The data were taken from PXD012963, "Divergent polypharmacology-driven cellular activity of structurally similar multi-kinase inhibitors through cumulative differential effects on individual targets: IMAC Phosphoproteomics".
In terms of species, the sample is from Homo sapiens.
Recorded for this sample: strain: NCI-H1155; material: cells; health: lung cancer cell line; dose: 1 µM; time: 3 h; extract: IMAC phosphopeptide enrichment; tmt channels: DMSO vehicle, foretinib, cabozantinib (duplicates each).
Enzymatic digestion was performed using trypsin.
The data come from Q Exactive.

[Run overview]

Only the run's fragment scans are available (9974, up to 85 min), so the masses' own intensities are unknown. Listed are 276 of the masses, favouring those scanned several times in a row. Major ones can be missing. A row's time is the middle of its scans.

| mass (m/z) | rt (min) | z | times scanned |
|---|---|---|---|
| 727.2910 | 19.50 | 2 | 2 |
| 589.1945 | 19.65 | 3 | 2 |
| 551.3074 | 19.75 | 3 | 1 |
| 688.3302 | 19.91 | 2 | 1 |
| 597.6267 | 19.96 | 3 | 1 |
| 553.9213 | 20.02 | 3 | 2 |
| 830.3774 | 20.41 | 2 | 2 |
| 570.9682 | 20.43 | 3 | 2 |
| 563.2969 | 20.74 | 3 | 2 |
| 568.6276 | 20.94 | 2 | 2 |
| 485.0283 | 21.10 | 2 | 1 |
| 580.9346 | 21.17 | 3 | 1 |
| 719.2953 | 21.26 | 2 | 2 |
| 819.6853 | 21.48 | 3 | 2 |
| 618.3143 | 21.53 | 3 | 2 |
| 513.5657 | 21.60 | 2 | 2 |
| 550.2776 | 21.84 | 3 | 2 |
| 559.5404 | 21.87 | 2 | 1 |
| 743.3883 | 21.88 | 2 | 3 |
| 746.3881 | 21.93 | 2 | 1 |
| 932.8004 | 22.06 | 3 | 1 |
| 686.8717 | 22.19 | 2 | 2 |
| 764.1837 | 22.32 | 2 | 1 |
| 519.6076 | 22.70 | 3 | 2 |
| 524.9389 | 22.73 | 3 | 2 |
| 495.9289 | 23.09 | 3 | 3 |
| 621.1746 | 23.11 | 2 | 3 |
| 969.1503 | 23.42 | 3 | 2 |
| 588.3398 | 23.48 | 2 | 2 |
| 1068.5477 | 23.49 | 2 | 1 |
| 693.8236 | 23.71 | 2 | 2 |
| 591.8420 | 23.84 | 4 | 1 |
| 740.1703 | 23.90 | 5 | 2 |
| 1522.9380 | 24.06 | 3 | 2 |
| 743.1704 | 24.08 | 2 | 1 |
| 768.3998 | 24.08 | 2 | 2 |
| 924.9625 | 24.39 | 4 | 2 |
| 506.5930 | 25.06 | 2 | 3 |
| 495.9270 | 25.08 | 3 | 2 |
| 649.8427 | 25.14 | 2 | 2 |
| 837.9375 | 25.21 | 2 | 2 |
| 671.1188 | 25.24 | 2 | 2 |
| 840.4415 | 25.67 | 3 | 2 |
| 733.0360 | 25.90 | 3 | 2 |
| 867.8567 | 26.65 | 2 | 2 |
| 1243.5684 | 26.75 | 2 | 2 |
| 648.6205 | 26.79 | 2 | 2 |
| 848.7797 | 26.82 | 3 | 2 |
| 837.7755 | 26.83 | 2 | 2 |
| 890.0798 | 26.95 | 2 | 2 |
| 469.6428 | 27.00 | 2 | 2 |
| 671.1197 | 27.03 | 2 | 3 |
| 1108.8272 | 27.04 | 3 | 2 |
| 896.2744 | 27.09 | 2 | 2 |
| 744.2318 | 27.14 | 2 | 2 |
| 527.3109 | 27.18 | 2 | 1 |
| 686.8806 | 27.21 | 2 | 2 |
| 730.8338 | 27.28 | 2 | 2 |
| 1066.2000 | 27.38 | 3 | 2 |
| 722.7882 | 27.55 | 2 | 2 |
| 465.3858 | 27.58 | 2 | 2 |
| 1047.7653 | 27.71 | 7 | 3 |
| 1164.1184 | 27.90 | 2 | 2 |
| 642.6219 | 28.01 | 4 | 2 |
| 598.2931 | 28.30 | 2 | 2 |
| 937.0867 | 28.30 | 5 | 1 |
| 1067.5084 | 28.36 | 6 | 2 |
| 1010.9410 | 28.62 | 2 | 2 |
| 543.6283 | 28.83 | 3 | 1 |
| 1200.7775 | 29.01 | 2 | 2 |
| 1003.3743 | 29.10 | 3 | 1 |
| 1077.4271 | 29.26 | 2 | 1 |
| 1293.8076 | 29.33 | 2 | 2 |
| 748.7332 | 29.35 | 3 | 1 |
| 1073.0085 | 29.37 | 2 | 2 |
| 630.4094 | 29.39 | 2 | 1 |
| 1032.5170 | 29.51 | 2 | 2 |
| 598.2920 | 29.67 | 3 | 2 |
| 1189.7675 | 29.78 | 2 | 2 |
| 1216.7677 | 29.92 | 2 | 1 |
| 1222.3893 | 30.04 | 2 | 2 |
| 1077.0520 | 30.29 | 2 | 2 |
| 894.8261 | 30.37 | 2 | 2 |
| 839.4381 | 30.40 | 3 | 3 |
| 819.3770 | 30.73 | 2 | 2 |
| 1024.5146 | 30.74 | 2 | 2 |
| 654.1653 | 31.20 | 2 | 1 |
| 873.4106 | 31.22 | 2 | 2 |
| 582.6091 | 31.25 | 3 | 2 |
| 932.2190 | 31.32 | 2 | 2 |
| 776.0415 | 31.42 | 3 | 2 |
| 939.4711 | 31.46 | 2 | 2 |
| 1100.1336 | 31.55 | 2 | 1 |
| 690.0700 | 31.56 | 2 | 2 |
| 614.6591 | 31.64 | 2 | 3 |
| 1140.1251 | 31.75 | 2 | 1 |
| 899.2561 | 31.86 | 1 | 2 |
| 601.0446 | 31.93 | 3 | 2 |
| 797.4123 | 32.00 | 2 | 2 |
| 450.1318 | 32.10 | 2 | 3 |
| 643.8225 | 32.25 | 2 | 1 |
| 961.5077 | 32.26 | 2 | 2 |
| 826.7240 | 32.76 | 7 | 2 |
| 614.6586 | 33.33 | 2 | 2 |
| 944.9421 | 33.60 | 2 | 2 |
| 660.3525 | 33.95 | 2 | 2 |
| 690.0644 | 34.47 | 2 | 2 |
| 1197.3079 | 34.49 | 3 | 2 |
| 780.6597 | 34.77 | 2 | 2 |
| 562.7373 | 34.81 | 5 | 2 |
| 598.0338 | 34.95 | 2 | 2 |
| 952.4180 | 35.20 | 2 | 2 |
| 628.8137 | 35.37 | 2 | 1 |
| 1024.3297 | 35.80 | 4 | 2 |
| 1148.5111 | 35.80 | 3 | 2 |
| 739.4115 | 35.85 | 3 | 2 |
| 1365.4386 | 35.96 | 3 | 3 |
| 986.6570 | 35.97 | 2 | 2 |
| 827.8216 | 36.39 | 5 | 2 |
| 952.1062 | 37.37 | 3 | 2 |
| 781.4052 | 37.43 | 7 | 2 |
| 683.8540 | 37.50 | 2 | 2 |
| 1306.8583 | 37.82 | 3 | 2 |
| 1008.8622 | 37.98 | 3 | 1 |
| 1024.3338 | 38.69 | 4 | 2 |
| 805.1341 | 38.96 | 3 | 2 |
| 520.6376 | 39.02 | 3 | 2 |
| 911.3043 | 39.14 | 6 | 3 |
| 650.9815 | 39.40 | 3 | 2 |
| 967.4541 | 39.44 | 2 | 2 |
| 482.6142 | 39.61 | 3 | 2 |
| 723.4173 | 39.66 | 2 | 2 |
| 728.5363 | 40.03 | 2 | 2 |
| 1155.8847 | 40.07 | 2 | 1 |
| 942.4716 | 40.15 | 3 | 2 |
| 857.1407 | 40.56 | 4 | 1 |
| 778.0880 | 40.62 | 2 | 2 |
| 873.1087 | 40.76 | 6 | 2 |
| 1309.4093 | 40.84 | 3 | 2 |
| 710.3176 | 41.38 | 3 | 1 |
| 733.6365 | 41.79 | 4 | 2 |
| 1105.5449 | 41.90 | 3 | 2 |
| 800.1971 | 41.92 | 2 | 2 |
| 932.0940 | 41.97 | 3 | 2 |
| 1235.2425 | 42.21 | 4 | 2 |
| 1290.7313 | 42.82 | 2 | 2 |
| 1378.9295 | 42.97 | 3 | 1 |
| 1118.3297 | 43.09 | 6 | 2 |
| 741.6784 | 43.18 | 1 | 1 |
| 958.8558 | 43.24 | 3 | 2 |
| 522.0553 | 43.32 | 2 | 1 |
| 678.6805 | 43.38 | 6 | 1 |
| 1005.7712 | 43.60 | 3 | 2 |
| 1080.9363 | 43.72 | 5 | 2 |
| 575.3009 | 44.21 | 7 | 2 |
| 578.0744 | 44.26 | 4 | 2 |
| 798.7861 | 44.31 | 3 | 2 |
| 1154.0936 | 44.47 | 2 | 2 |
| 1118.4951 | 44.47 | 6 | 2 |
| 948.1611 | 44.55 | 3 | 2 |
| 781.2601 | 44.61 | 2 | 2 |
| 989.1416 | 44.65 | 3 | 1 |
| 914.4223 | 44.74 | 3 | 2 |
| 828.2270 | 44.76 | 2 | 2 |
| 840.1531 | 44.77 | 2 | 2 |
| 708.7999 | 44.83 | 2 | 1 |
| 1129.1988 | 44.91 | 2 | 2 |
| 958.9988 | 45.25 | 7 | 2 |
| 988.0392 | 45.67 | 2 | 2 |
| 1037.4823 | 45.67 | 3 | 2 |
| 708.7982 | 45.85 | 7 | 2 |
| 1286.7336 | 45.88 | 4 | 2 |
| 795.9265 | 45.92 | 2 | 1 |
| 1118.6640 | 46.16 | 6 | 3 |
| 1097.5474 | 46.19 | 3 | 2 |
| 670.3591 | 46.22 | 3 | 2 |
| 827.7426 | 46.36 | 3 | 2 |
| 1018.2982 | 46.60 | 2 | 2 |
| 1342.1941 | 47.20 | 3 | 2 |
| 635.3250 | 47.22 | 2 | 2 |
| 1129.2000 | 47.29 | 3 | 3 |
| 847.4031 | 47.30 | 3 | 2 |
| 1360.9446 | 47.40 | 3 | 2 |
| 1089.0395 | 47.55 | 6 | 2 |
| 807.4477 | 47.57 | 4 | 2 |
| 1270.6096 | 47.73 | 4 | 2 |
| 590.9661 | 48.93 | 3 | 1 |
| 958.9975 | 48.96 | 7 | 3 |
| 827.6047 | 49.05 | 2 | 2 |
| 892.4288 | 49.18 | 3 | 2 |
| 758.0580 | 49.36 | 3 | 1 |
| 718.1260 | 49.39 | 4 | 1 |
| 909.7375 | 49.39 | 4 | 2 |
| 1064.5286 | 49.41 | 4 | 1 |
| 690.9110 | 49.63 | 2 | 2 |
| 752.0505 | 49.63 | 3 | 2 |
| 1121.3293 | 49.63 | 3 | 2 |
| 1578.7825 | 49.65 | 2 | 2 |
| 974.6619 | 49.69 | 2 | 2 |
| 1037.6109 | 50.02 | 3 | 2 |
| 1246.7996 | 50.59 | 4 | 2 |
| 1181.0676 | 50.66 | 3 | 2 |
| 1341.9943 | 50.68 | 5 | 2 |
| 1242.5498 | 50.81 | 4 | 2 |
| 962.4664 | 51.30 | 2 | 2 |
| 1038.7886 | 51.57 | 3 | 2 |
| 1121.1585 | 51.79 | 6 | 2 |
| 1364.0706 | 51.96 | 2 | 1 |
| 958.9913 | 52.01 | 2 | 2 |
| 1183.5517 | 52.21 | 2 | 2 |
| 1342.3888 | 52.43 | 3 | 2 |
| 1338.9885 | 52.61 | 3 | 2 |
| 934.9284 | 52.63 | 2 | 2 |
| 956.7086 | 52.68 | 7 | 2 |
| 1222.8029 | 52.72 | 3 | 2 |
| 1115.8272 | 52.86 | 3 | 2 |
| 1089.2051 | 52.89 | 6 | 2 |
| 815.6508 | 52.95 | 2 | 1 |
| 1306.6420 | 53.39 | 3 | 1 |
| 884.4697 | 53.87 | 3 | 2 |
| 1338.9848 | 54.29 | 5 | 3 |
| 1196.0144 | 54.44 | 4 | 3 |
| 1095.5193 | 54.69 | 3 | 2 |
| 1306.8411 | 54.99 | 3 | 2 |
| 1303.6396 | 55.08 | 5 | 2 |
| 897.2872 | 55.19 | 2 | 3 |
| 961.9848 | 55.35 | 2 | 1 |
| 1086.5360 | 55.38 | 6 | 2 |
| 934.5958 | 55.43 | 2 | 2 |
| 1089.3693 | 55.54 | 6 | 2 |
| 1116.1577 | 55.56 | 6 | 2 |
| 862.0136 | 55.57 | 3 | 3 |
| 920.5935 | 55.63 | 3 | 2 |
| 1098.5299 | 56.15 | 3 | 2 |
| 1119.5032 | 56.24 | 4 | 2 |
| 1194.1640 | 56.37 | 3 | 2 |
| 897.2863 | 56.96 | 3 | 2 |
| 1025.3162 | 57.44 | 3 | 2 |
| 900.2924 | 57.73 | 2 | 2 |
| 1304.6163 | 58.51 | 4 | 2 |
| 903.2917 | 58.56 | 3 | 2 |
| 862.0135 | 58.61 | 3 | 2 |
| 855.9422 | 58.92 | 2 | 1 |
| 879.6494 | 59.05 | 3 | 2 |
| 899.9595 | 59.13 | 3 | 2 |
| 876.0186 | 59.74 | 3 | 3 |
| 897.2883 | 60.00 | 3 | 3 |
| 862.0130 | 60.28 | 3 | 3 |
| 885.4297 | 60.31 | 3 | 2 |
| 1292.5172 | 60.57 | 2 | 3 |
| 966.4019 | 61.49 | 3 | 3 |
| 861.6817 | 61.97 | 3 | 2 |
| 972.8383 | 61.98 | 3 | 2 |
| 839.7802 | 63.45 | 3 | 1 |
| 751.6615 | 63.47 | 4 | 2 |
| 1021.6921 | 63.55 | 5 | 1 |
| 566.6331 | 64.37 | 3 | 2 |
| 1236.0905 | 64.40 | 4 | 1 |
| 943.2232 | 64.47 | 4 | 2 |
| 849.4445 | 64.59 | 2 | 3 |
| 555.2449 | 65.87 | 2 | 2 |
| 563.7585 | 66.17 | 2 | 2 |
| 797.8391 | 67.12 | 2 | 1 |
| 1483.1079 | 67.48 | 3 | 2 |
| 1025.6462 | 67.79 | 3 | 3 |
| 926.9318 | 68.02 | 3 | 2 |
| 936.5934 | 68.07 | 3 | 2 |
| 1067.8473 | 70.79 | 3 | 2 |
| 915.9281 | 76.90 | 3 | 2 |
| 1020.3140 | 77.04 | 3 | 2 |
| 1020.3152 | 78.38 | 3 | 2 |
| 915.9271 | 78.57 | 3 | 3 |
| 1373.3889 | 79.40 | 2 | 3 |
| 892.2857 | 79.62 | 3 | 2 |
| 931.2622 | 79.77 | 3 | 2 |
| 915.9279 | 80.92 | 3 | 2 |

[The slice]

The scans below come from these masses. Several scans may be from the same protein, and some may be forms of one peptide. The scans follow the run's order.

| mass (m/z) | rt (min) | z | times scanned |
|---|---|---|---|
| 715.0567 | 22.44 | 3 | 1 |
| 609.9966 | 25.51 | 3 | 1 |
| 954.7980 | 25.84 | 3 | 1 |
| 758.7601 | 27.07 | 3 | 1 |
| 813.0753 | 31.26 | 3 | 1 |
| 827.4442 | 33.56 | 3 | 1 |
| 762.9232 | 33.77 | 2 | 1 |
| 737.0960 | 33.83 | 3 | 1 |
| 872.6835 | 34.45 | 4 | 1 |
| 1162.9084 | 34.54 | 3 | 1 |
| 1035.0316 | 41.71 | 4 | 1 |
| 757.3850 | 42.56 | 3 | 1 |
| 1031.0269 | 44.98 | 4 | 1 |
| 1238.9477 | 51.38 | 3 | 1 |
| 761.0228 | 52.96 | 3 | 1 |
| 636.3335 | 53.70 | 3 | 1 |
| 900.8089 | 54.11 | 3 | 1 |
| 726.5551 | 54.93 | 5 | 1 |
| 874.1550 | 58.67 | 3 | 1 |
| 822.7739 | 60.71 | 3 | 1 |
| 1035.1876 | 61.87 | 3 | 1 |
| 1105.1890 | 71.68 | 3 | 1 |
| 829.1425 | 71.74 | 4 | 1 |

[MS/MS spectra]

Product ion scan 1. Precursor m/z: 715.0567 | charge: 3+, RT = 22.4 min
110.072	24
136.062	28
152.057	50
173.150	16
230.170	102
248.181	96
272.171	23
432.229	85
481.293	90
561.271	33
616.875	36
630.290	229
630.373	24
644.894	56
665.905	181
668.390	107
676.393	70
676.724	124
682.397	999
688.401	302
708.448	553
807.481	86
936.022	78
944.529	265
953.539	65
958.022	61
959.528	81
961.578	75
Peak assignments:
y6: 961.578
y6^2+: 481.293
y8^2+ +PK(tmt): 708.448
b2 +(tmt)-SD: 432.229
b3 +E: 561.271
y10-98^2+: 807.481
b4-98: 630.290
prec-98^3+: 682.397
cleaved tag: 230.170
Candidate sequences:
* (tmt)-SDES(ph)PK(tmt)PGK(tmt)FQR [0.90]
Source protein: Anillin (ANLN, Q9NQW6)

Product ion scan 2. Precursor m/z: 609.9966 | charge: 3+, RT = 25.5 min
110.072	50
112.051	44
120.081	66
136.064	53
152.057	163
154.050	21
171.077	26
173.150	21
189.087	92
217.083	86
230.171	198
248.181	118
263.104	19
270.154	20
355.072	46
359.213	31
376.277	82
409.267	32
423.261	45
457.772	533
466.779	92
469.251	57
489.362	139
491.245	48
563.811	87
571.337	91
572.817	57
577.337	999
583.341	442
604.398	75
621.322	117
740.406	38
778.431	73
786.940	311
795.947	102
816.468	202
Peak assignments:
y1 +K(tmt): 376.277
y2 +L: 489.362
y5 +PDD: 816.468
b1 +(tmt)-E: 359.213
b3^2+ +EK(tmt): 423.261
b4-98^2+: 457.772
b6-98^2+: 563.811
b7-98^2+: 621.322
prec-98^3+: 577.337
cleaved tag: 230.171
Candidate sequences:
* (tmt)-EEK(tmt)S(ph)PDDLK(tmt) [0.99]
Source protein: M-phase phosphoprotein 8 (MPHOSPH8, Q99549)

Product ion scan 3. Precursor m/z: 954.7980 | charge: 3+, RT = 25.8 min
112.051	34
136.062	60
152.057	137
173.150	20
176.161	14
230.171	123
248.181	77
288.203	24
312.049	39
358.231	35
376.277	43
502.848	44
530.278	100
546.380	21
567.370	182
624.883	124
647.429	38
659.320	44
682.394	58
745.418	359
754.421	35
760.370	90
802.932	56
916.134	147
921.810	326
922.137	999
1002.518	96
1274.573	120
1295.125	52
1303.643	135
Peak assignments:
y1 +K(tmt): 376.277
y3 +GL: 546.380
y4 +T: 647.429
y5^2+ +K(tmt): 502.848
y6^2+ +E: 567.370
y7^2+ +D: 624.883
y8^2+ +D: 682.394
y10^2+ +GS: 754.421
b1 +(tmt)-Q: 358.231
b3 +GD: 530.278
b4 +E: 659.320
b5 +T: 760.370
y10-18^2+: 745.418
y11-18^2+: 802.932
y15-98^2+: 1002.518
prec-98^3+: 921.810
cleaved tag: 230.171
prec-98^3+ iso1: 922.137
Candidate sequences:
* (tmt)-QGDETPS(ph)TNN(deam)GSDDEK(tmt)TGLK(tmt) via the M+1 peak [0.70]
* (tmt)-QGDETPS(ph)TN(deam)NGSDDEK(tmt)TGLK(tmt) via the M+1 peak [0.10]
* (tmt)-QGDETPS(ph)TNNGSDDEK(tmt)TGLK(tmt) via the M+2 peak [0.05]
* none of these [0.15]
Deamidation and a 13C precursor both add about 1 Da.
Source protein: Rab GTPase-activating protein 1 (RABGAP1, Q9Y3P9)

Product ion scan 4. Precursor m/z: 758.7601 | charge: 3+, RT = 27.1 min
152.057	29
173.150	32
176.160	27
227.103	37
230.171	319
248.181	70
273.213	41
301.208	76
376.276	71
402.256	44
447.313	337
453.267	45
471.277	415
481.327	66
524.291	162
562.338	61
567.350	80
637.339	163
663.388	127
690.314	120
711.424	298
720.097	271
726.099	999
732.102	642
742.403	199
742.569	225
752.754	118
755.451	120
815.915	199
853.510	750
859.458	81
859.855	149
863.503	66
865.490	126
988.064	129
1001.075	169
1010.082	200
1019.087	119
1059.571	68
Peak assignments:
y1 +K(tmt): 376.276
y2 +A: 447.313
y3 +D: 562.338
y4 +T: 663.388
y6 +SI: 863.503
y10^2+: 755.451
y12^2+ +PV: 853.510
b1 +(tmt)-A: 301.208
b2 +T: 402.256
b3-98: 471.277
b13-98^2+: 865.490
a1: 273.213
prec-98^3+: 726.099
prec-18^3+: 752.754
cleaved tag: 230.171
Candidate sequences:
* (tmt)-ATS(ph)PVK(tmt)STTSITDAK(tmt) [0.99]
Source protein: Anillin (ANLN, Q9NQW6)

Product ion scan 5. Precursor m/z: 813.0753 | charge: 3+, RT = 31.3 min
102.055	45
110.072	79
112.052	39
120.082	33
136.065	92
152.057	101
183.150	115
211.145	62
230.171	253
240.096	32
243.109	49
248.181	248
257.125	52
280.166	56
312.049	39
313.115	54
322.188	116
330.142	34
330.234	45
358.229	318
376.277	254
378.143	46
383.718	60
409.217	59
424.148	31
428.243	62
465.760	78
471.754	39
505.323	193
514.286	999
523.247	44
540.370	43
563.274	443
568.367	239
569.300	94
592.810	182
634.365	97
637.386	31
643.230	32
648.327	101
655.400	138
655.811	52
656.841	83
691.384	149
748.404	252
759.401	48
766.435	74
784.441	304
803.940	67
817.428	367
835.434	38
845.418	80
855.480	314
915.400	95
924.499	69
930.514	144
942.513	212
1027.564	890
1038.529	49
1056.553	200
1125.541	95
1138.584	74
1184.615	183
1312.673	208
Peak assignments:
y1 +K(tmt): 376.277
y2 +E: 505.323
y3 +E: 634.365
y4 +G: 691.384
y5 +G: 748.404
y6 +S(ph): 915.400
y8 +PL: 1125.541
y8^2+: 563.274
b1 +(tmt)-Q: 358.229
b3 +PL: 568.367
b4 +S: 655.400
b5 +E: 784.441
b6 +A: 855.480
b7 +S: 942.513
b8 +N: 1056.553
b9 +Q: 1184.615
b10 +Q: 1312.673
y6-98: 817.428
y6-98^2+: 409.217
y7-98: 930.514
y7-98^2+: 465.760
y8-98: 1027.564
y8-98^2+: 514.286
b4-18: 637.386
b5-18: 766.435
b7-18: 924.499
a1: 330.234
a3: 540.370
int. PL-28: 183.150
int. PL: 211.145
int. NQ: 243.109
int. QQ: 257.125
int. SNQ: 330.142
int. PLS(ph): 378.143
Imm-E: 102.055
cleaved tag: 230.171
Candidate sequences:
* (tmt)-QPLSEASNQQPLS(ph)GGEEK(tmt) [0.99]
Source protein: Anillin (ANLN, Q9NQW6)

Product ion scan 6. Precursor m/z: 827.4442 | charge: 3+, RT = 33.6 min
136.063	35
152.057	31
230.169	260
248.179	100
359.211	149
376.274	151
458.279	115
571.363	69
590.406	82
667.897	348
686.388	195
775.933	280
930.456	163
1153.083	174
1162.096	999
Peak assignments:
y1 +K(tmt): 376.274
y3 +TL: 590.406
y7^2+: 667.897
y9^2+ +TD: 775.933
b1 +(tmt)-E: 359.211
b2 +V: 458.279
b3 +L: 571.363
b4 +D: 686.388
b6 +ED: 930.456
cleaved tag: 230.169
Candidate sequences:
* (tmt)-EVLDEDTDEEK(tmt)ETLK(tmt) [0.99]
Source protein: Rab GTPase-activating protein 1 (RABGAP1, Q9Y3P9)

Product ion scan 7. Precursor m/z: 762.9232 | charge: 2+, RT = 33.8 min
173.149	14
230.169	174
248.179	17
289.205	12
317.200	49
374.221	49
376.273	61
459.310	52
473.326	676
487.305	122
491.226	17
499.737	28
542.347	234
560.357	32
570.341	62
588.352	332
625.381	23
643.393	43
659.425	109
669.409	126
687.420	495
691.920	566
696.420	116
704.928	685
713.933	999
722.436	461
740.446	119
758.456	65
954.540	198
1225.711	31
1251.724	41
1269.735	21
Peak assignments:
y1 +K(tmt): 376.273
y2 +P: 473.326
b1 +(tmt)-S: 317.200
b2 +G: 374.221
b3 +L: 487.305
b4 +T: 588.352
b5 +V: 687.420
y3-98: 542.347
y4-98: 643.393
y5-98: 740.446
b4-18: 570.341
b5-18: 669.409
b8-98: 954.540
a1: 289.205
a3: 459.310
a4: 560.357
a5: 659.425
prec-98^2+: 713.933
cleaved tag: 230.169
Candidate sequences:
* (tmt)-SGLTVPTS(ph)PK(tmt) [0.65]
* (tmt)-SGLTVPT(ph)SPK(tmt) [0.35]
Localization is not certain.
Source protein: Programmed cell death protein 4 (PDCD4, Q53EL6)

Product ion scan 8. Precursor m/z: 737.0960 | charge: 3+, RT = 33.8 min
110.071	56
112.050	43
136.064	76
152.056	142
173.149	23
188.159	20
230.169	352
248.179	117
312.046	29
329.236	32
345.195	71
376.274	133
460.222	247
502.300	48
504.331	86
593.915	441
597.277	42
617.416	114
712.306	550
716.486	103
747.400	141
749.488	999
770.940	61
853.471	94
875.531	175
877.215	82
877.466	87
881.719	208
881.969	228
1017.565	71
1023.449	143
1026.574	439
Peak assignments:
y1 +K(tmt): 376.274
y2 +Q: 504.331
y3 +L: 617.416
y4 +V: 716.486
y6^2+ +K(tmt)I: 593.915
y9^2+ +PVD: 749.488
y11^2+ +HD: 875.531
b1 +(tmt)-D: 345.195
b2 +D: 460.222
b3 +H: 597.277
b4 +D: 712.306
b7 +PVD: 1023.449
b9^2+ +K(tmt)I: 747.400
b11^2+ +VL: 853.471
Imm-H: 110.071
cleaved tag: 230.169
Candidate sequences:
* (tmt)-DDHDPVDK(tmt)IVLQK(tmt) [0.99]
Source protein: Heterogeneous nuclear ribonucleoproteins A2/B1 (HNRNPA2B1, P22626)

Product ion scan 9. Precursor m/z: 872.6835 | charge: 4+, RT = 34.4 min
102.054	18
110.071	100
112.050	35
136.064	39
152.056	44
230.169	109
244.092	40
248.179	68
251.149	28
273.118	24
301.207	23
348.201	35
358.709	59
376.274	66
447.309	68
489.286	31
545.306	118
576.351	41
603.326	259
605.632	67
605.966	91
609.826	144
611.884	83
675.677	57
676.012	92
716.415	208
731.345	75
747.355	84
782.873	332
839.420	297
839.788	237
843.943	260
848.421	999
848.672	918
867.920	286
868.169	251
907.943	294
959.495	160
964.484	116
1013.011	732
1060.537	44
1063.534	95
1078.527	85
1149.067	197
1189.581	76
Peak assignments:
y1 +K[+229.1629]: 376.274
y2 +A: 447.309
y3 +E: 576.351
y7^2+: 545.306
y8^2+ +E: 609.826
y13^3+: 605.966
y15^3+ +PL: 676.012
b1 +[+229.1629]-A: 301.207
b3 +ST: 489.286
b4 +N: 603.326
b5 +I: 716.415
b7 +QD: 959.495
b8 +T: 1060.537
b9 +E: 1189.581
prec-18^4+: 867.920
prec-17^4+: 868.169
int. GNT: 273.118
int. PLH: 348.201
Imm-E: 102.054
Imm-H: 110.071
cleaved tag: 230.169
Candidate sequences:
* [+229.1629]-ASTNIQDTEGNTPLHLAC[+58.0055]DEERVEEAK[+229.1629] via the M+1 peak [0.85]
* none of these [0.15]
Source protein: 26S proteasome non-ATPase regulatory subunit 10 (PSMD10, O75832)

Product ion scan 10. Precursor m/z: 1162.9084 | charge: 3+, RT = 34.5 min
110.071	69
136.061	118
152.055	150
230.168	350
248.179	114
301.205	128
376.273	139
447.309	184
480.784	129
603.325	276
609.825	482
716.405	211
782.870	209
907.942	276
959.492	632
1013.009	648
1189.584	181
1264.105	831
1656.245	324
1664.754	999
Peak assignments:
y1 +K[+229.1629]: 376.273
y2 +A: 447.309
y6^2+: 480.784
y8^2+ +EE: 609.825
b1 +[+229.1629]-A: 301.205
b4 +STN: 603.325
b5 +I: 716.405
b7 +QD: 959.492
b9 +TE: 1189.584
Imm-H: 110.071
cleaved tag: 230.168
Candidate sequences:
* [+229.1629]-ASTNIQDTEGNTPLHLAC[+58.0055]DEERVEEAK[+229.1629] [0.90]
Source protein: 26S proteasome non-ATPase regulatory subunit 10 (PSMD10, O75832)

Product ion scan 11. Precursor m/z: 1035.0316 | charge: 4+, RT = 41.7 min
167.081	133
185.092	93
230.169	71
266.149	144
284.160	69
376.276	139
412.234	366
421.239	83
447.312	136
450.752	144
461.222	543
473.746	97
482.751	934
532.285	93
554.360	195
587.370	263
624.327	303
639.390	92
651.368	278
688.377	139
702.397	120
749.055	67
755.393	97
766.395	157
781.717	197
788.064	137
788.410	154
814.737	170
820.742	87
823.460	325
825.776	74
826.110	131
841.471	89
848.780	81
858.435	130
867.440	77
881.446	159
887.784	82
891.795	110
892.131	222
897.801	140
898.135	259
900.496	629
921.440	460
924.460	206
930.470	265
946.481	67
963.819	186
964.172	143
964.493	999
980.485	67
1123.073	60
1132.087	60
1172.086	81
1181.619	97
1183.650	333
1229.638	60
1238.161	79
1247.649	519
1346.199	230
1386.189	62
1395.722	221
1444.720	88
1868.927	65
Peak assignments:
y1 +K[+229.1629]: 376.276
y2 +A: 447.312
y4 +GM[+15.9949]: 651.368
y5 +N[+0.9840]: 766.395
y6 +T: 867.440
y7 +P: 964.493
y7^2+: 482.751
y8^2+ +V: 532.285
y10 +PS: 1247.649
y10^2+: 624.327
y20^2+: 1123.073
b6: 921.440
b6^2+: 461.222
b8^2+ +PK[+229.1629]: 688.377
b23^3+: 963.819
y4-64: 587.370
y5-64: 702.397
y7-64: 900.496
y7-18: 946.481
y7-64^2+: 450.752
y7-18^2+: 473.746
y10-64: 1183.650
y10-18: 1229.638
b3-98: 554.360
b6-98: 823.460
b6-98^2+: 412.234
b8-98^2+: 639.390
int. SP-18: 167.081
int. SP: 185.092
int. VPS-18: 266.149
int. VPS: 284.160
cleaved tag: 230.169
Candidate sequences:
* [+229.1629]-RVS[+79.9663]GPDPK[+229.1629]PGSNC[+58.0055]SPAQSVLSEVPSVPTN[+0.9840]GM[+15.9949]AK[+229.1629] via the M+1 peak [0.90]
Source protein: Ubiquitin-like modifier-activating enzyme 1 (UBA1, P22314)

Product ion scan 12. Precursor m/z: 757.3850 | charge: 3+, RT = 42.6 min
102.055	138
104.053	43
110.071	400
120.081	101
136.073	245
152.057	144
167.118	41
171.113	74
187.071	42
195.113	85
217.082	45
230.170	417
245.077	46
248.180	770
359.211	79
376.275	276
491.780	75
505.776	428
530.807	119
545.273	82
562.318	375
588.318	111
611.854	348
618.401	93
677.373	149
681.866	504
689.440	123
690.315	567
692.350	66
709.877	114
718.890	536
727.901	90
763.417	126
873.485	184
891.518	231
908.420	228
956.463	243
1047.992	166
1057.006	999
Peak assignments:
y1 +K(tmt): 376.275
y3 +LE: 618.401
y4 +A: 689.440
y6 +MA: 891.518
y10^2+: 681.866
y15^2+: 956.463
b1 +(tmt)-E: 359.211
b3 +GE: 545.273
b4 +F: 692.350
b6 +SE: 908.420
b10^2+: 690.315
Imm-E: 102.055
Imm-M: 104.053
Imm-F: 120.081
cleaved tag: 230.170
Candidate sequences:
* (tmt)-EGEFSEAREDMAALEK(tmt) [0.99]
Source protein: Tubulin alpha-1A chain (TUBA1A, Q71U36) (or a close relative)

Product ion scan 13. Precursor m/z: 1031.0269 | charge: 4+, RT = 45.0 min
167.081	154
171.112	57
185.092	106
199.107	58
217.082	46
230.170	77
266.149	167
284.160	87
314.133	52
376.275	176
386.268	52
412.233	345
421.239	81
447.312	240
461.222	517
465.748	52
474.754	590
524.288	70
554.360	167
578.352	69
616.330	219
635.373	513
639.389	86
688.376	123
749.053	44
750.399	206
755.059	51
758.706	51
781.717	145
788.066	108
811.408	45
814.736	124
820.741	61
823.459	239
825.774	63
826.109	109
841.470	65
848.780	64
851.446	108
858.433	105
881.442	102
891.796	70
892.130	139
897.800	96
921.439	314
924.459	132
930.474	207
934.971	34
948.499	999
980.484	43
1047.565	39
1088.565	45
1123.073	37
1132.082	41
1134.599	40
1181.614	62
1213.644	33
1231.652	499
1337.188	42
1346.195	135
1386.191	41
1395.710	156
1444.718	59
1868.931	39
Peak assignments:
y1 +K[+229.1629]: 376.275
y2 +A: 447.312
y3 +M: 578.352
y4 +G: 635.373
y5 +N[+0.9840]: 750.399
y6 +T: 851.446
y7 +P: 948.499
y7^2+: 474.754
y8 +V: 1047.565
y8^2+: 524.288
y9 +S: 1134.599
y10 +P: 1231.652
y10^2+: 616.330
b1 +[+229.1629]-R: 386.268
b6: 921.439
b6^2+: 461.222
b8^2+ +PK[+229.1629]: 688.376
y7-18^2+: 465.748
y10-18: 1213.644
b3-98: 554.360
b6-98: 823.459
b6-98^2+: 412.233
b8-98^2+: 639.389
int. SP-18: 167.081
int. PT-28: 171.112
int. SP: 185.092
int. PT: 199.107
int. SE: 217.082
int. VPS-18: 266.149
int. VPS: 284.160
int. PTN[+0.9840]: 314.133
cleaved tag: 230.170
Candidate sequences:
* [+229.1629]-RVS[+79.9663]GPDPK[+229.1629]PGSNC[+58.0055]SPAQSVLSEVPSVPTN[+0.9840]GMAK[+229.1629] via the M+1 peak [0.90]
Source protein: Ubiquitin-like modifier-activating enzyme 1 (UBA1, P22314)

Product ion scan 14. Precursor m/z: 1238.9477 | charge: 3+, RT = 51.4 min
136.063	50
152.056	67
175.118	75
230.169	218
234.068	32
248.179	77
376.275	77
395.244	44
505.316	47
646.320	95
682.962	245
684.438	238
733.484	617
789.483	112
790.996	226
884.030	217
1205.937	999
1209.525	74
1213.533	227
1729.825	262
Peak assignments:
y1 +R: 175.118
y6: 684.438
y10^2+: 682.962
y11^2+ +T: 733.484
y12^2+ +D: 790.996
y14^2+ +AD: 884.030
b3 +(tmt)-SK(tmt)D: 789.483
b3^2+: 395.244
b7^2+: 646.320
cleaved tag: 230.169
Candidate sequences:
* (tmt)-SK(tmt)DEEEDEES(ph)DDADDTPILK(tmt)PVSLLR via the M+2 peak [0.90]
Source protein: Histone acetyltransferase KAT6A (KAT6A, Q92794)

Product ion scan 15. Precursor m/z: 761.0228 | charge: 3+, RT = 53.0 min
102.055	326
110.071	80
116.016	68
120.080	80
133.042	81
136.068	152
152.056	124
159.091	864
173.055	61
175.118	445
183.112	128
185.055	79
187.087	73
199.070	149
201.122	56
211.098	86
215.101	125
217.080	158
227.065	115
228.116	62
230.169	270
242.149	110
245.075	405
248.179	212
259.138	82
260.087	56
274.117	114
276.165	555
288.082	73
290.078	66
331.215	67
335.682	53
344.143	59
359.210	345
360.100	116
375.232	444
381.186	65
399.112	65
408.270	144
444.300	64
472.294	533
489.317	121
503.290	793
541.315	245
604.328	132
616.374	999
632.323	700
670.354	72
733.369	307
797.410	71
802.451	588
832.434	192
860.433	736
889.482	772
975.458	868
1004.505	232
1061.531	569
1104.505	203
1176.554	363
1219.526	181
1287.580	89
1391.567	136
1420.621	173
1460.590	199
Peak assignments:
y1 +R: 175.118
y2 +T: 276.165
y3 +V: 375.232
y4 +Q: 503.290
y5 +L: 616.374
y6 +W: 802.451
y7 +S: 889.482
y8 +D: 1004.505
y9 +G: 1061.531
y10 +D: 1176.554
y12 +DE: 1420.621
b1 +[+229.1629]-E: 359.210
b2 +L: 472.294
y2-17: 259.138
y11-18: 1287.580
a1: 331.215
a2: 444.300
int. DG: 173.055
int. VT-18: 183.112
int. VT: 201.122
int. VD: 215.101
int. DE-28: 217.080
int. DE-18: 227.065
int. LQ: 242.149
int. DE: 245.075
int. GDS: 260.087
int. SW: 274.117
int. DGD: 288.082
int. EVD: 344.143
int. DED: 360.100
Imm-E: 102.055
Imm-W: 159.091
cleaved tag: 230.169
Candidate sequences:
* [+229.1629]-ELC[+58.0055]EVDEDGDSWLQVTR [0.90]
Source protein: Nucleoporin NUP188 (NUP188, Q5SRE5)

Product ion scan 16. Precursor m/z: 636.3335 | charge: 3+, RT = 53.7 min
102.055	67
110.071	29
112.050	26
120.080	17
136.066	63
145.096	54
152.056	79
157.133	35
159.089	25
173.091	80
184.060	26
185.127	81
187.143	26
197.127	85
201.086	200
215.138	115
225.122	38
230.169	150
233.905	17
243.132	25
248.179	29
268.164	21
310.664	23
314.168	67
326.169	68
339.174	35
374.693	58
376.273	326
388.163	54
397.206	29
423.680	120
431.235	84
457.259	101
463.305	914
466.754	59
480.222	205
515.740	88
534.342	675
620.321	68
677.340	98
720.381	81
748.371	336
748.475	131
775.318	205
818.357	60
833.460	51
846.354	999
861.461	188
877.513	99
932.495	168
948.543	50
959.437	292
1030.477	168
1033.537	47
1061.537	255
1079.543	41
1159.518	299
Peak assignments:
y1 +K(tmt): 376.273
y2 +S: 463.305
y3 +A: 534.342
y5 +IT: 748.475
y6 +E: 877.513
y7 +A: 948.543
b5: 775.318
b6 +A: 846.354
b7 +L: 959.437
b8 +A: 1030.477
b9 +E: 1159.518
b3-98: 457.259
b4-98: 620.321
b5-98: 677.340
b6-98: 748.371
b7-98: 861.461
b8-98: 932.495
b9-98: 1061.537
a6: 818.357
int. TA-28: 145.096
int. AL-28: 157.133
int. TA: 173.091
int. AL: 185.127
int. IT-28: 187.143
int. IT-18: 197.127
int. AE: 201.086
int. IT: 215.138
int. EI-18: 225.122
int. EI: 243.132
int. LAE: 314.168
Imm-E: 102.055
cleaved tag: 230.169
Candidate sequences:
* (tmt)-T(ph)GSYGALAEITASK(tmt) [0.65]
* (tmt)-TGS(ph)YGALAEITASK(tmt) [0.35]
Localization is not certain.
Source protein: Protein phosphatase 1 regulatory subunit 12A (PPP1R12A, O14974)

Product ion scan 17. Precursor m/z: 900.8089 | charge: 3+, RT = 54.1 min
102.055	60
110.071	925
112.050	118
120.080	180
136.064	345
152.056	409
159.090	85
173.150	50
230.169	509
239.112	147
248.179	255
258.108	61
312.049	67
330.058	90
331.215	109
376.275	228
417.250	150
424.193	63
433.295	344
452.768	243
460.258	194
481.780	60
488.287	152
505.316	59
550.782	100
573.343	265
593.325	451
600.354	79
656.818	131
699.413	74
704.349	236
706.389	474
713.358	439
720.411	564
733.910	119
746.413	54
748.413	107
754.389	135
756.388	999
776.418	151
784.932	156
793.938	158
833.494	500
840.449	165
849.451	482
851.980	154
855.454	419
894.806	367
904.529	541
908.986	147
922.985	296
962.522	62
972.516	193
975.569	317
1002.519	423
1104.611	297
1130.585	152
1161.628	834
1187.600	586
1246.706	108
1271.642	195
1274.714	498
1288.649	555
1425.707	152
Peak assignments:
y1 +K[+229.1629]: 376.275
y2 +G: 433.295
b1 +[+229.1629]-T: 331.215
b2 +E: 460.258
b3 +L: 573.343
b4 +F: 720.411
b5 +I: 833.494
b6 +A: 904.529
b7 +A: 975.569
b8 +E: 1104.611
b9 +G: 1161.628
b10 +I: 1274.714
b11^2+ +H: 706.389
b14^2+ +TGQ: 849.451
b15^2+ +F: 922.985
b16^2+ +V: 972.516
b13-18^2+: 776.418
b14-18^2+: 840.449
prec-18^3+: 894.806
int. HT: 239.112
int. AEG: 258.108
int. HTGQ: 424.193
Imm-E: 102.055
Imm-H: 110.071
Imm-F: 120.080
cleaved tag: 230.169
Candidate sequences:
* [+229.1629]-TELFIAAEGIHTGQFVYC[+58.0055]GK[+229.1629] [0.90]
Source protein: Large ribosomal subunit protein uL2 (RPL8, P62917)

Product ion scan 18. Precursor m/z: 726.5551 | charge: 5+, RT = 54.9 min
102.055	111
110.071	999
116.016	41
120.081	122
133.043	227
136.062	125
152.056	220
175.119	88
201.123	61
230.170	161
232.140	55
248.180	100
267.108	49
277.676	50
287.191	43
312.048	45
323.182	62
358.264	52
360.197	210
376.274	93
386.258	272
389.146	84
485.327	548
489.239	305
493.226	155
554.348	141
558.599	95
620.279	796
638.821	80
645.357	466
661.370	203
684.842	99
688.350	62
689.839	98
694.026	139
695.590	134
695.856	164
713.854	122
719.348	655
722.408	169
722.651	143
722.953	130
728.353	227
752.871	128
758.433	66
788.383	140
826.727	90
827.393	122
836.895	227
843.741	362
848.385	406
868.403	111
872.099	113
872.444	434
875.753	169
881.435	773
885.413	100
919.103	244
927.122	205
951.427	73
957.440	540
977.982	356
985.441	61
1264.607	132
Peak assignments:
y1 +R: 175.119
y2 +G: 232.140
y3 +Q: 360.197
y4 +E: 489.239
y5 +M: 620.279
y6 +V: 719.348
y7 +E: 848.385
y8 +H: 985.441
y8^2+: 493.226
y14^2+: 836.895
y18^3+: 788.383
y19^3+ +D: 826.727
y20^3+ +F: 875.753
b1 +[+229.1629]-G: 287.191
b2 +V: 386.258
b3 +V: 485.327
a2: 358.264
int. HE: 267.108
int. MEQ: 389.146
Imm-E: 102.055
Imm-H: 110.071
Imm-F: 120.081
cleaved tag: 230.170
Candidate sequences:
* [+229.1629]-GVVC[+58.0055]IDEFDK[+229.1629]MSDMDRTAIHEVMEQGR via the M+1 peak [0.90]
Source protein: DNA replication licensing factor MCM3 (MCM3, P25205)

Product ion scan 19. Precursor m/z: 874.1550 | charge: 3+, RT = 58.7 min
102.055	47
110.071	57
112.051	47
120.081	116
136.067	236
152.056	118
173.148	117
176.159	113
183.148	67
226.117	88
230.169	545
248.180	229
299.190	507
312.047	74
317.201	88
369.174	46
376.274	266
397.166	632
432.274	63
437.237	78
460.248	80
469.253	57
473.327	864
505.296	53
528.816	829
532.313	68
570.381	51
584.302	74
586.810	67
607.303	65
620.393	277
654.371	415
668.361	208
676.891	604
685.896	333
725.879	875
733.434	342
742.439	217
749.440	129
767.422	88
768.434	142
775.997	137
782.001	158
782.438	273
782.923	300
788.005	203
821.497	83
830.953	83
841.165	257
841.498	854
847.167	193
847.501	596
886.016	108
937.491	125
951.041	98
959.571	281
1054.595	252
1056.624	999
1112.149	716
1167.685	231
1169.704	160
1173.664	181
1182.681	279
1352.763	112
Peak assignments:
y1 +K(tmt): 376.274
y2 +P: 473.327
y3 +F: 620.393
y4 +E: 749.440
y6 +PL: 959.571
y7 +P: 1056.624
y7^2+: 528.816
y8 +I: 1169.704
y10^2+ +K(tmt)D: 821.497
y11^2+ +E: 886.016
y15^2+: 1112.149
b1 +(tmt)-S(ph): 397.166
b3 +PI: 607.303
b7^2+: 668.361
b8^2+ +D: 725.879
b10^2+ +IP: 830.953
b8-98: 1352.763
b8-98^2+: 676.891
b9-98^2+: 733.434
a1: 369.174
prec-98^3+: 841.165
int. PPLE: 437.237
int. PPLEF: 584.302
Imm-E: 102.055
Imm-F: 120.081
cleaved tag: 230.169
prec-98^3+ iso1: 841.498
Candidate sequences:
* (tmt)-S(ph)PILEEK(tmt)DIPPLEFPK(tmt) via the M+1 peak [0.99]
Source protein: Nucleosome-remodeling factor subunit BPTF (BPTF, Q12830)

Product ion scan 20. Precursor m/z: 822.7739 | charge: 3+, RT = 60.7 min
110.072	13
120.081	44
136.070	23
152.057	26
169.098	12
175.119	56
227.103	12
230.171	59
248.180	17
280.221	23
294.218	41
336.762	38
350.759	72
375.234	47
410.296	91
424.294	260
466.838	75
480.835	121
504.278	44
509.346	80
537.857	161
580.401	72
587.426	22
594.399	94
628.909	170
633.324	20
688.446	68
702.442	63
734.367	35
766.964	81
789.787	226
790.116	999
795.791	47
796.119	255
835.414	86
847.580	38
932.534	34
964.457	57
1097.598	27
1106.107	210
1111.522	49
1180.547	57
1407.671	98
Peak assignments:
y1 +R: 175.119
y3 +SL: 375.234
y4 +E: 504.278
y5 +E: 633.324
y6 +T: 734.367
y7 +T: 835.414
y8 +E: 964.457
y9 +F: 1111.522
b1 +(tmt)-K(tmt): 587.426
b1^2+: 294.218
b2^2+ +L: 350.759
b3 +F: 847.580
b3^2+: 424.294
b4^2+ +I: 480.835
b5^2+ +G: 509.346
b6^2+ +G: 537.857
b7^2+ +L: 594.399
y10-98: 1180.547
y13-98: 1407.671
b8-98^2+: 628.909
b9-98^2+: 702.442
b10-98^2+: 766.964
b13-98^2+: 932.534
prec-98^3+: 789.787
Imm-F: 120.081
cleaved tag: 230.171
prec-98^3+ iso1: 790.116
Candidate sequences:
* (tmt)-K(tmt)LFIGGLS(ph)FETTEESLR via the M+1 peak [0.99]
Source protein: Heterogeneous nuclear ribonucleoproteins A2/B1 (HNRNPA2B1, P22626)

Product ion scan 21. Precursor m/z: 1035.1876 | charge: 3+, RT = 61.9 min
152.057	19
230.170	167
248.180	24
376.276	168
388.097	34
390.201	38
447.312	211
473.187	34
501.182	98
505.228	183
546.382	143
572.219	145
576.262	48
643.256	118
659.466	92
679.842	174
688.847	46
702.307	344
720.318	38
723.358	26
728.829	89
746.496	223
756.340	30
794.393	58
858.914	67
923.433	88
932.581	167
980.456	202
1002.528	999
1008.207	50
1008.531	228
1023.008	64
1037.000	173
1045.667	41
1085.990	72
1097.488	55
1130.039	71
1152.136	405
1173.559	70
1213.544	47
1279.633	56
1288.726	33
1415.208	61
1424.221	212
Peak assignments:
y1 +K[+229.1629]: 376.276
y2 +A: 447.312
y3 +V: 546.382
y4 +L: 659.466
y5 +S: 746.496
y6 +W: 932.581
y7 +L: 1045.667
y17^2+: 1152.136
b9-18^2+: 720.318
prec-98^3+: 1002.528
cleaved tag: 230.170
Candidate sequences:
* [+229.1629]-C[+58.0055]DAGS[+79.9663]PSK[+229.1629]DSAAEENLWSLVAK[+229.1629] [0.85]
* none of these [0.15]
Source protein: Zinc finger BED domain-containing protein 4 (ZBED4, O75132)

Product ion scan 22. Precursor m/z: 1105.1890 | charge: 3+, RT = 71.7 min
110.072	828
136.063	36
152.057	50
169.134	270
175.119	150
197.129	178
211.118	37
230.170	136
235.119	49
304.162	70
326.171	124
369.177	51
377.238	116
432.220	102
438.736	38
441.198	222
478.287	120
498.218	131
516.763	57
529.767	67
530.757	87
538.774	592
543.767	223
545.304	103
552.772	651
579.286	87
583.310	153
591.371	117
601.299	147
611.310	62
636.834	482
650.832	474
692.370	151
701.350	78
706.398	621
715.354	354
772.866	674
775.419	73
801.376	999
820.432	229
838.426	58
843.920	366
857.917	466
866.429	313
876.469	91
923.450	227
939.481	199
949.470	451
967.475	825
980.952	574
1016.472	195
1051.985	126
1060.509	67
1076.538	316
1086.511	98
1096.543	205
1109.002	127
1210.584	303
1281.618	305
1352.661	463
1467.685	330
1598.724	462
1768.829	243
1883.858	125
Peak assignments:
y1 +R: 175.119
y2 +E: 304.162
y3 +Q: 432.220
y4 +L: 545.304
y5 +F: 692.370
y6 +Q: 820.432
y7 +E: 949.470
y8 +F: 1096.543
y9 +N: 1210.584
y10 +A: 1281.618
y11 +A: 1352.661
y12 +D: 1467.685
y13 +M: 1598.724
y15 +GI: 1768.829
y16 +D: 1883.858
b1 +[+229.1629]-F: 377.238
b2 +T: 478.287
b3 +L: 591.371
b4 +D: 706.398
int. PVE: 326.171
int. PVED: 441.198
int. PVEDG: 498.218
Imm-H: 110.072
cleaved tag: 230.170
Candidate sequences:
* [+229.1629]-FTLDC[+58.0055]THPVEDGIMDAANFEQFLQER [0.90]
Source protein: Large ribosomal subunit protein eL22 (RPL22, P35268)

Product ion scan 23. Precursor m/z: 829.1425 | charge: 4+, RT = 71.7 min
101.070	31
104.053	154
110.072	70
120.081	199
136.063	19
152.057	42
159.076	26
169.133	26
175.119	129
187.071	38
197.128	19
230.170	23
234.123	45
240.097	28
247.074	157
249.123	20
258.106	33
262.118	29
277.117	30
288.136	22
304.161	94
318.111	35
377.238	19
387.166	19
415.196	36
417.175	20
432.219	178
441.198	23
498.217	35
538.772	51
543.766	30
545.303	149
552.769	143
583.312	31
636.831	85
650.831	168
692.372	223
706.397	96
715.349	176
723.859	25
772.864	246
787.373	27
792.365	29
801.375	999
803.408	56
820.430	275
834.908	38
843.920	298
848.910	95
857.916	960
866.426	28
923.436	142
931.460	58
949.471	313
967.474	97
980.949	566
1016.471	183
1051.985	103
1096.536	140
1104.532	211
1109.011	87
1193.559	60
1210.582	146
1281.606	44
The same neutral mass as scan 22, in a different charge state and at about the same time. The peaks in common include scan 22's y2, y3, y4, y5, y6, y7, y8 and y9.
Peak assignments:
y1 +R: 175.119
y2 +E: 304.161
y3 +Q: 432.219
y4 +L: 545.303
y5 +F: 692.372
y6 +Q: 820.430
y7 +E: 949.471
y8 +F: 1096.536
y9 +N: 1210.582
b1 +[+229.1629]-F: 377.238
b4 +TLD: 706.397
y3-17: 415.196
y6-17: 803.408
y7-18: 931.460
y9-17: 1193.559
int. DAA: 258.106
int. MDA: 318.111
int. PVED: 441.198
int. PVEDG: 498.217
Imm-Q: 101.070
Imm-M: 104.053
Imm-H: 110.072
Imm-F: 120.081
cleaved tag: 230.170
Candidate sequences:
* [+229.1629]-FTLDC[+58.0055]THPVEDGIMDAANFEQFLQER [0.90]
Source protein: Large ribosomal subunit protein eL22 (RPL22, P35268)

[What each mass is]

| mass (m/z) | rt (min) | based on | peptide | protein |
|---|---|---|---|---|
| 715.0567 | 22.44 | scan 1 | (tmt)-SDES(ph)PK(tmt)PGK(tmt)FQR | ANLN |
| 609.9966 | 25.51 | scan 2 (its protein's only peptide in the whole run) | (tmt)-EEK(tmt)S(ph)PDDLK(tmt) | MPHOSPH8 (rests on one peptide) |
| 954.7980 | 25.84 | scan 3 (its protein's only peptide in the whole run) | (tmt)-QGDETPS(ph)TNN(deam)GSDDEK(tmt)TGLK(tmt) via the M+1 peak (uncertain) | RABGAP1 (rests on one peptide) |
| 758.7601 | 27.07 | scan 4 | (tmt)-ATS(ph)PVK(tmt)STTSITDAK(tmt) | ANLN |
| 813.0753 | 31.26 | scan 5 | (tmt)-QPLSEASNQQPLS(ph)GGEEK(tmt) | ANLN |
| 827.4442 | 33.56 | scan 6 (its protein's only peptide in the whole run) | (tmt)-EVLDEDTDEEK(tmt)ETLK(tmt) | RABGAP1 (rests on one peptide) |
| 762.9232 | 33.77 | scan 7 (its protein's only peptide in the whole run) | (tmt)-SGLTVPTS(ph)PK(tmt) (site uncertain) | PDCD4 (rests on one peptide) |
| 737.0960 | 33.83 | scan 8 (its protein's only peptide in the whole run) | (tmt)-DDHDPVDK(tmt)IVLQK(tmt) | HNRNPA2B1 (rests on one peptide) |
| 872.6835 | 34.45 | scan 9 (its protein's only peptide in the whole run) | [+229.1629]-ASTNIQDTEGNTPLHLAC[+58.0055]DEERVEEAK[+229.1629] via the M+1 peak | PSMD10 (rests on one peptide) |
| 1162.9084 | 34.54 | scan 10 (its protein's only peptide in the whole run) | [+229.1629]-ASTNIQDTEGNTPLHLAC[+58.0055]DEERVEEAK[+229.1629] | PSMD10 (rests on one peptide) |
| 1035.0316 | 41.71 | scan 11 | [+229.1629]-RVS[+79.9663]GPDPK[+229.1629]PGSNC[+58.0055]SPAQSVLSEVPSVPTN[+0.9840]GM[+15.9949]AK[+229.1629] via the M+1 peak | UBA1 |
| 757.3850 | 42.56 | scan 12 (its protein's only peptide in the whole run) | (tmt)-EGEFSEAREDMAALEK(tmt) | TUBA1A (or a close relative) (rests on one peptide) |
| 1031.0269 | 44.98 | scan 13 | [+229.1629]-RVS[+79.9663]GPDPK[+229.1629]PGSNC[+58.0055]SPAQSVLSEVPSVPTN[+0.9840]GMAK[+229.1629] via the M+1 peak | UBA1 |
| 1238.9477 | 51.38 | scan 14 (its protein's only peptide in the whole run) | (tmt)-SK(tmt)DEEEDEES(ph)DDADDTPILK(tmt)PVSLLR via the M+2 peak | KAT6A (rests on one peptide) |
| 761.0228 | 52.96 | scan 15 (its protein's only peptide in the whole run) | [+229.1629]-ELC[+58.0055]EVDEDGDSWLQVTR | NUP188 (rests on one peptide) |
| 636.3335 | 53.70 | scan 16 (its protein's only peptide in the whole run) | (tmt)-T(ph)GSYGALAEITASK(tmt) (site uncertain) | PPP1R12A (rests on one peptide) |
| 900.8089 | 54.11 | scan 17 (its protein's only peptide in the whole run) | [+229.1629]-TELFIAAEGIHTGQFVYC[+58.0055]GK[+229.1629] | RPL8 (rests on one peptide) |
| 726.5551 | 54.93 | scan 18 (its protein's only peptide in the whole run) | [+229.1629]-GVVC[+58.0055]IDEFDK[+229.1629]MSDMDRTAIHEVMEQGR via the M+1 peak | MCM3 (rests on one peptide) |
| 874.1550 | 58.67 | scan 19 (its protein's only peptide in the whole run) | (tmt)-S(ph)PILEEK(tmt)DIPPLEFPK(tmt) via the M+1 peak | BPTF (rests on one peptide) |
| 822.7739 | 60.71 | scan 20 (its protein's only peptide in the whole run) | (tmt)-K(tmt)LFIGGLS(ph)FETTEESLR via the M+1 peak | HNRNPA2B1 (rests on one peptide) |
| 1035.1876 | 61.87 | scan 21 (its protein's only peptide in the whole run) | [+229.1629]-C[+58.0055]DAGS[+79.9663]PSK[+229.1629]DSAAEENLWSLVAK[+229.1629] | ZBED4 (rests on one peptide) |
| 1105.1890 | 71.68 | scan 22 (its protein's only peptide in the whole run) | [+229.1629]-FTLDC[+58.0055]THPVEDGIMDAANFEQFLQER | RPL22 (rests on one peptide) |
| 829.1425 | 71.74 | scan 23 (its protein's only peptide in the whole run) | [+229.1629]-FTLDC[+58.0055]THPVEDGIMDAANFEQFLQER | RPL22 (rests on one peptide) |

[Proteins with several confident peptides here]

- Scans 1, 4 and 5: 3 peptides of Anillin (ANLN, Q9NQW6). These scans cover residues 42-59, 293-307 and 639-650 of its 1124 residues.
- Scans 3 and 6: 2 peptides of Rab GTPase-activating protein 1 (RABGAP1, Q9Y3P9). These scans cover residues 31-50 and 990-1004 of its 1069 residues.
- Scans 8 and 20: 2 peptides of Heterogeneous nuclear ribonucleoproteins A2/B1 (HNRNPA2B1, P22626). These scans cover residues 22-38 and 161-173 of its 353 residues.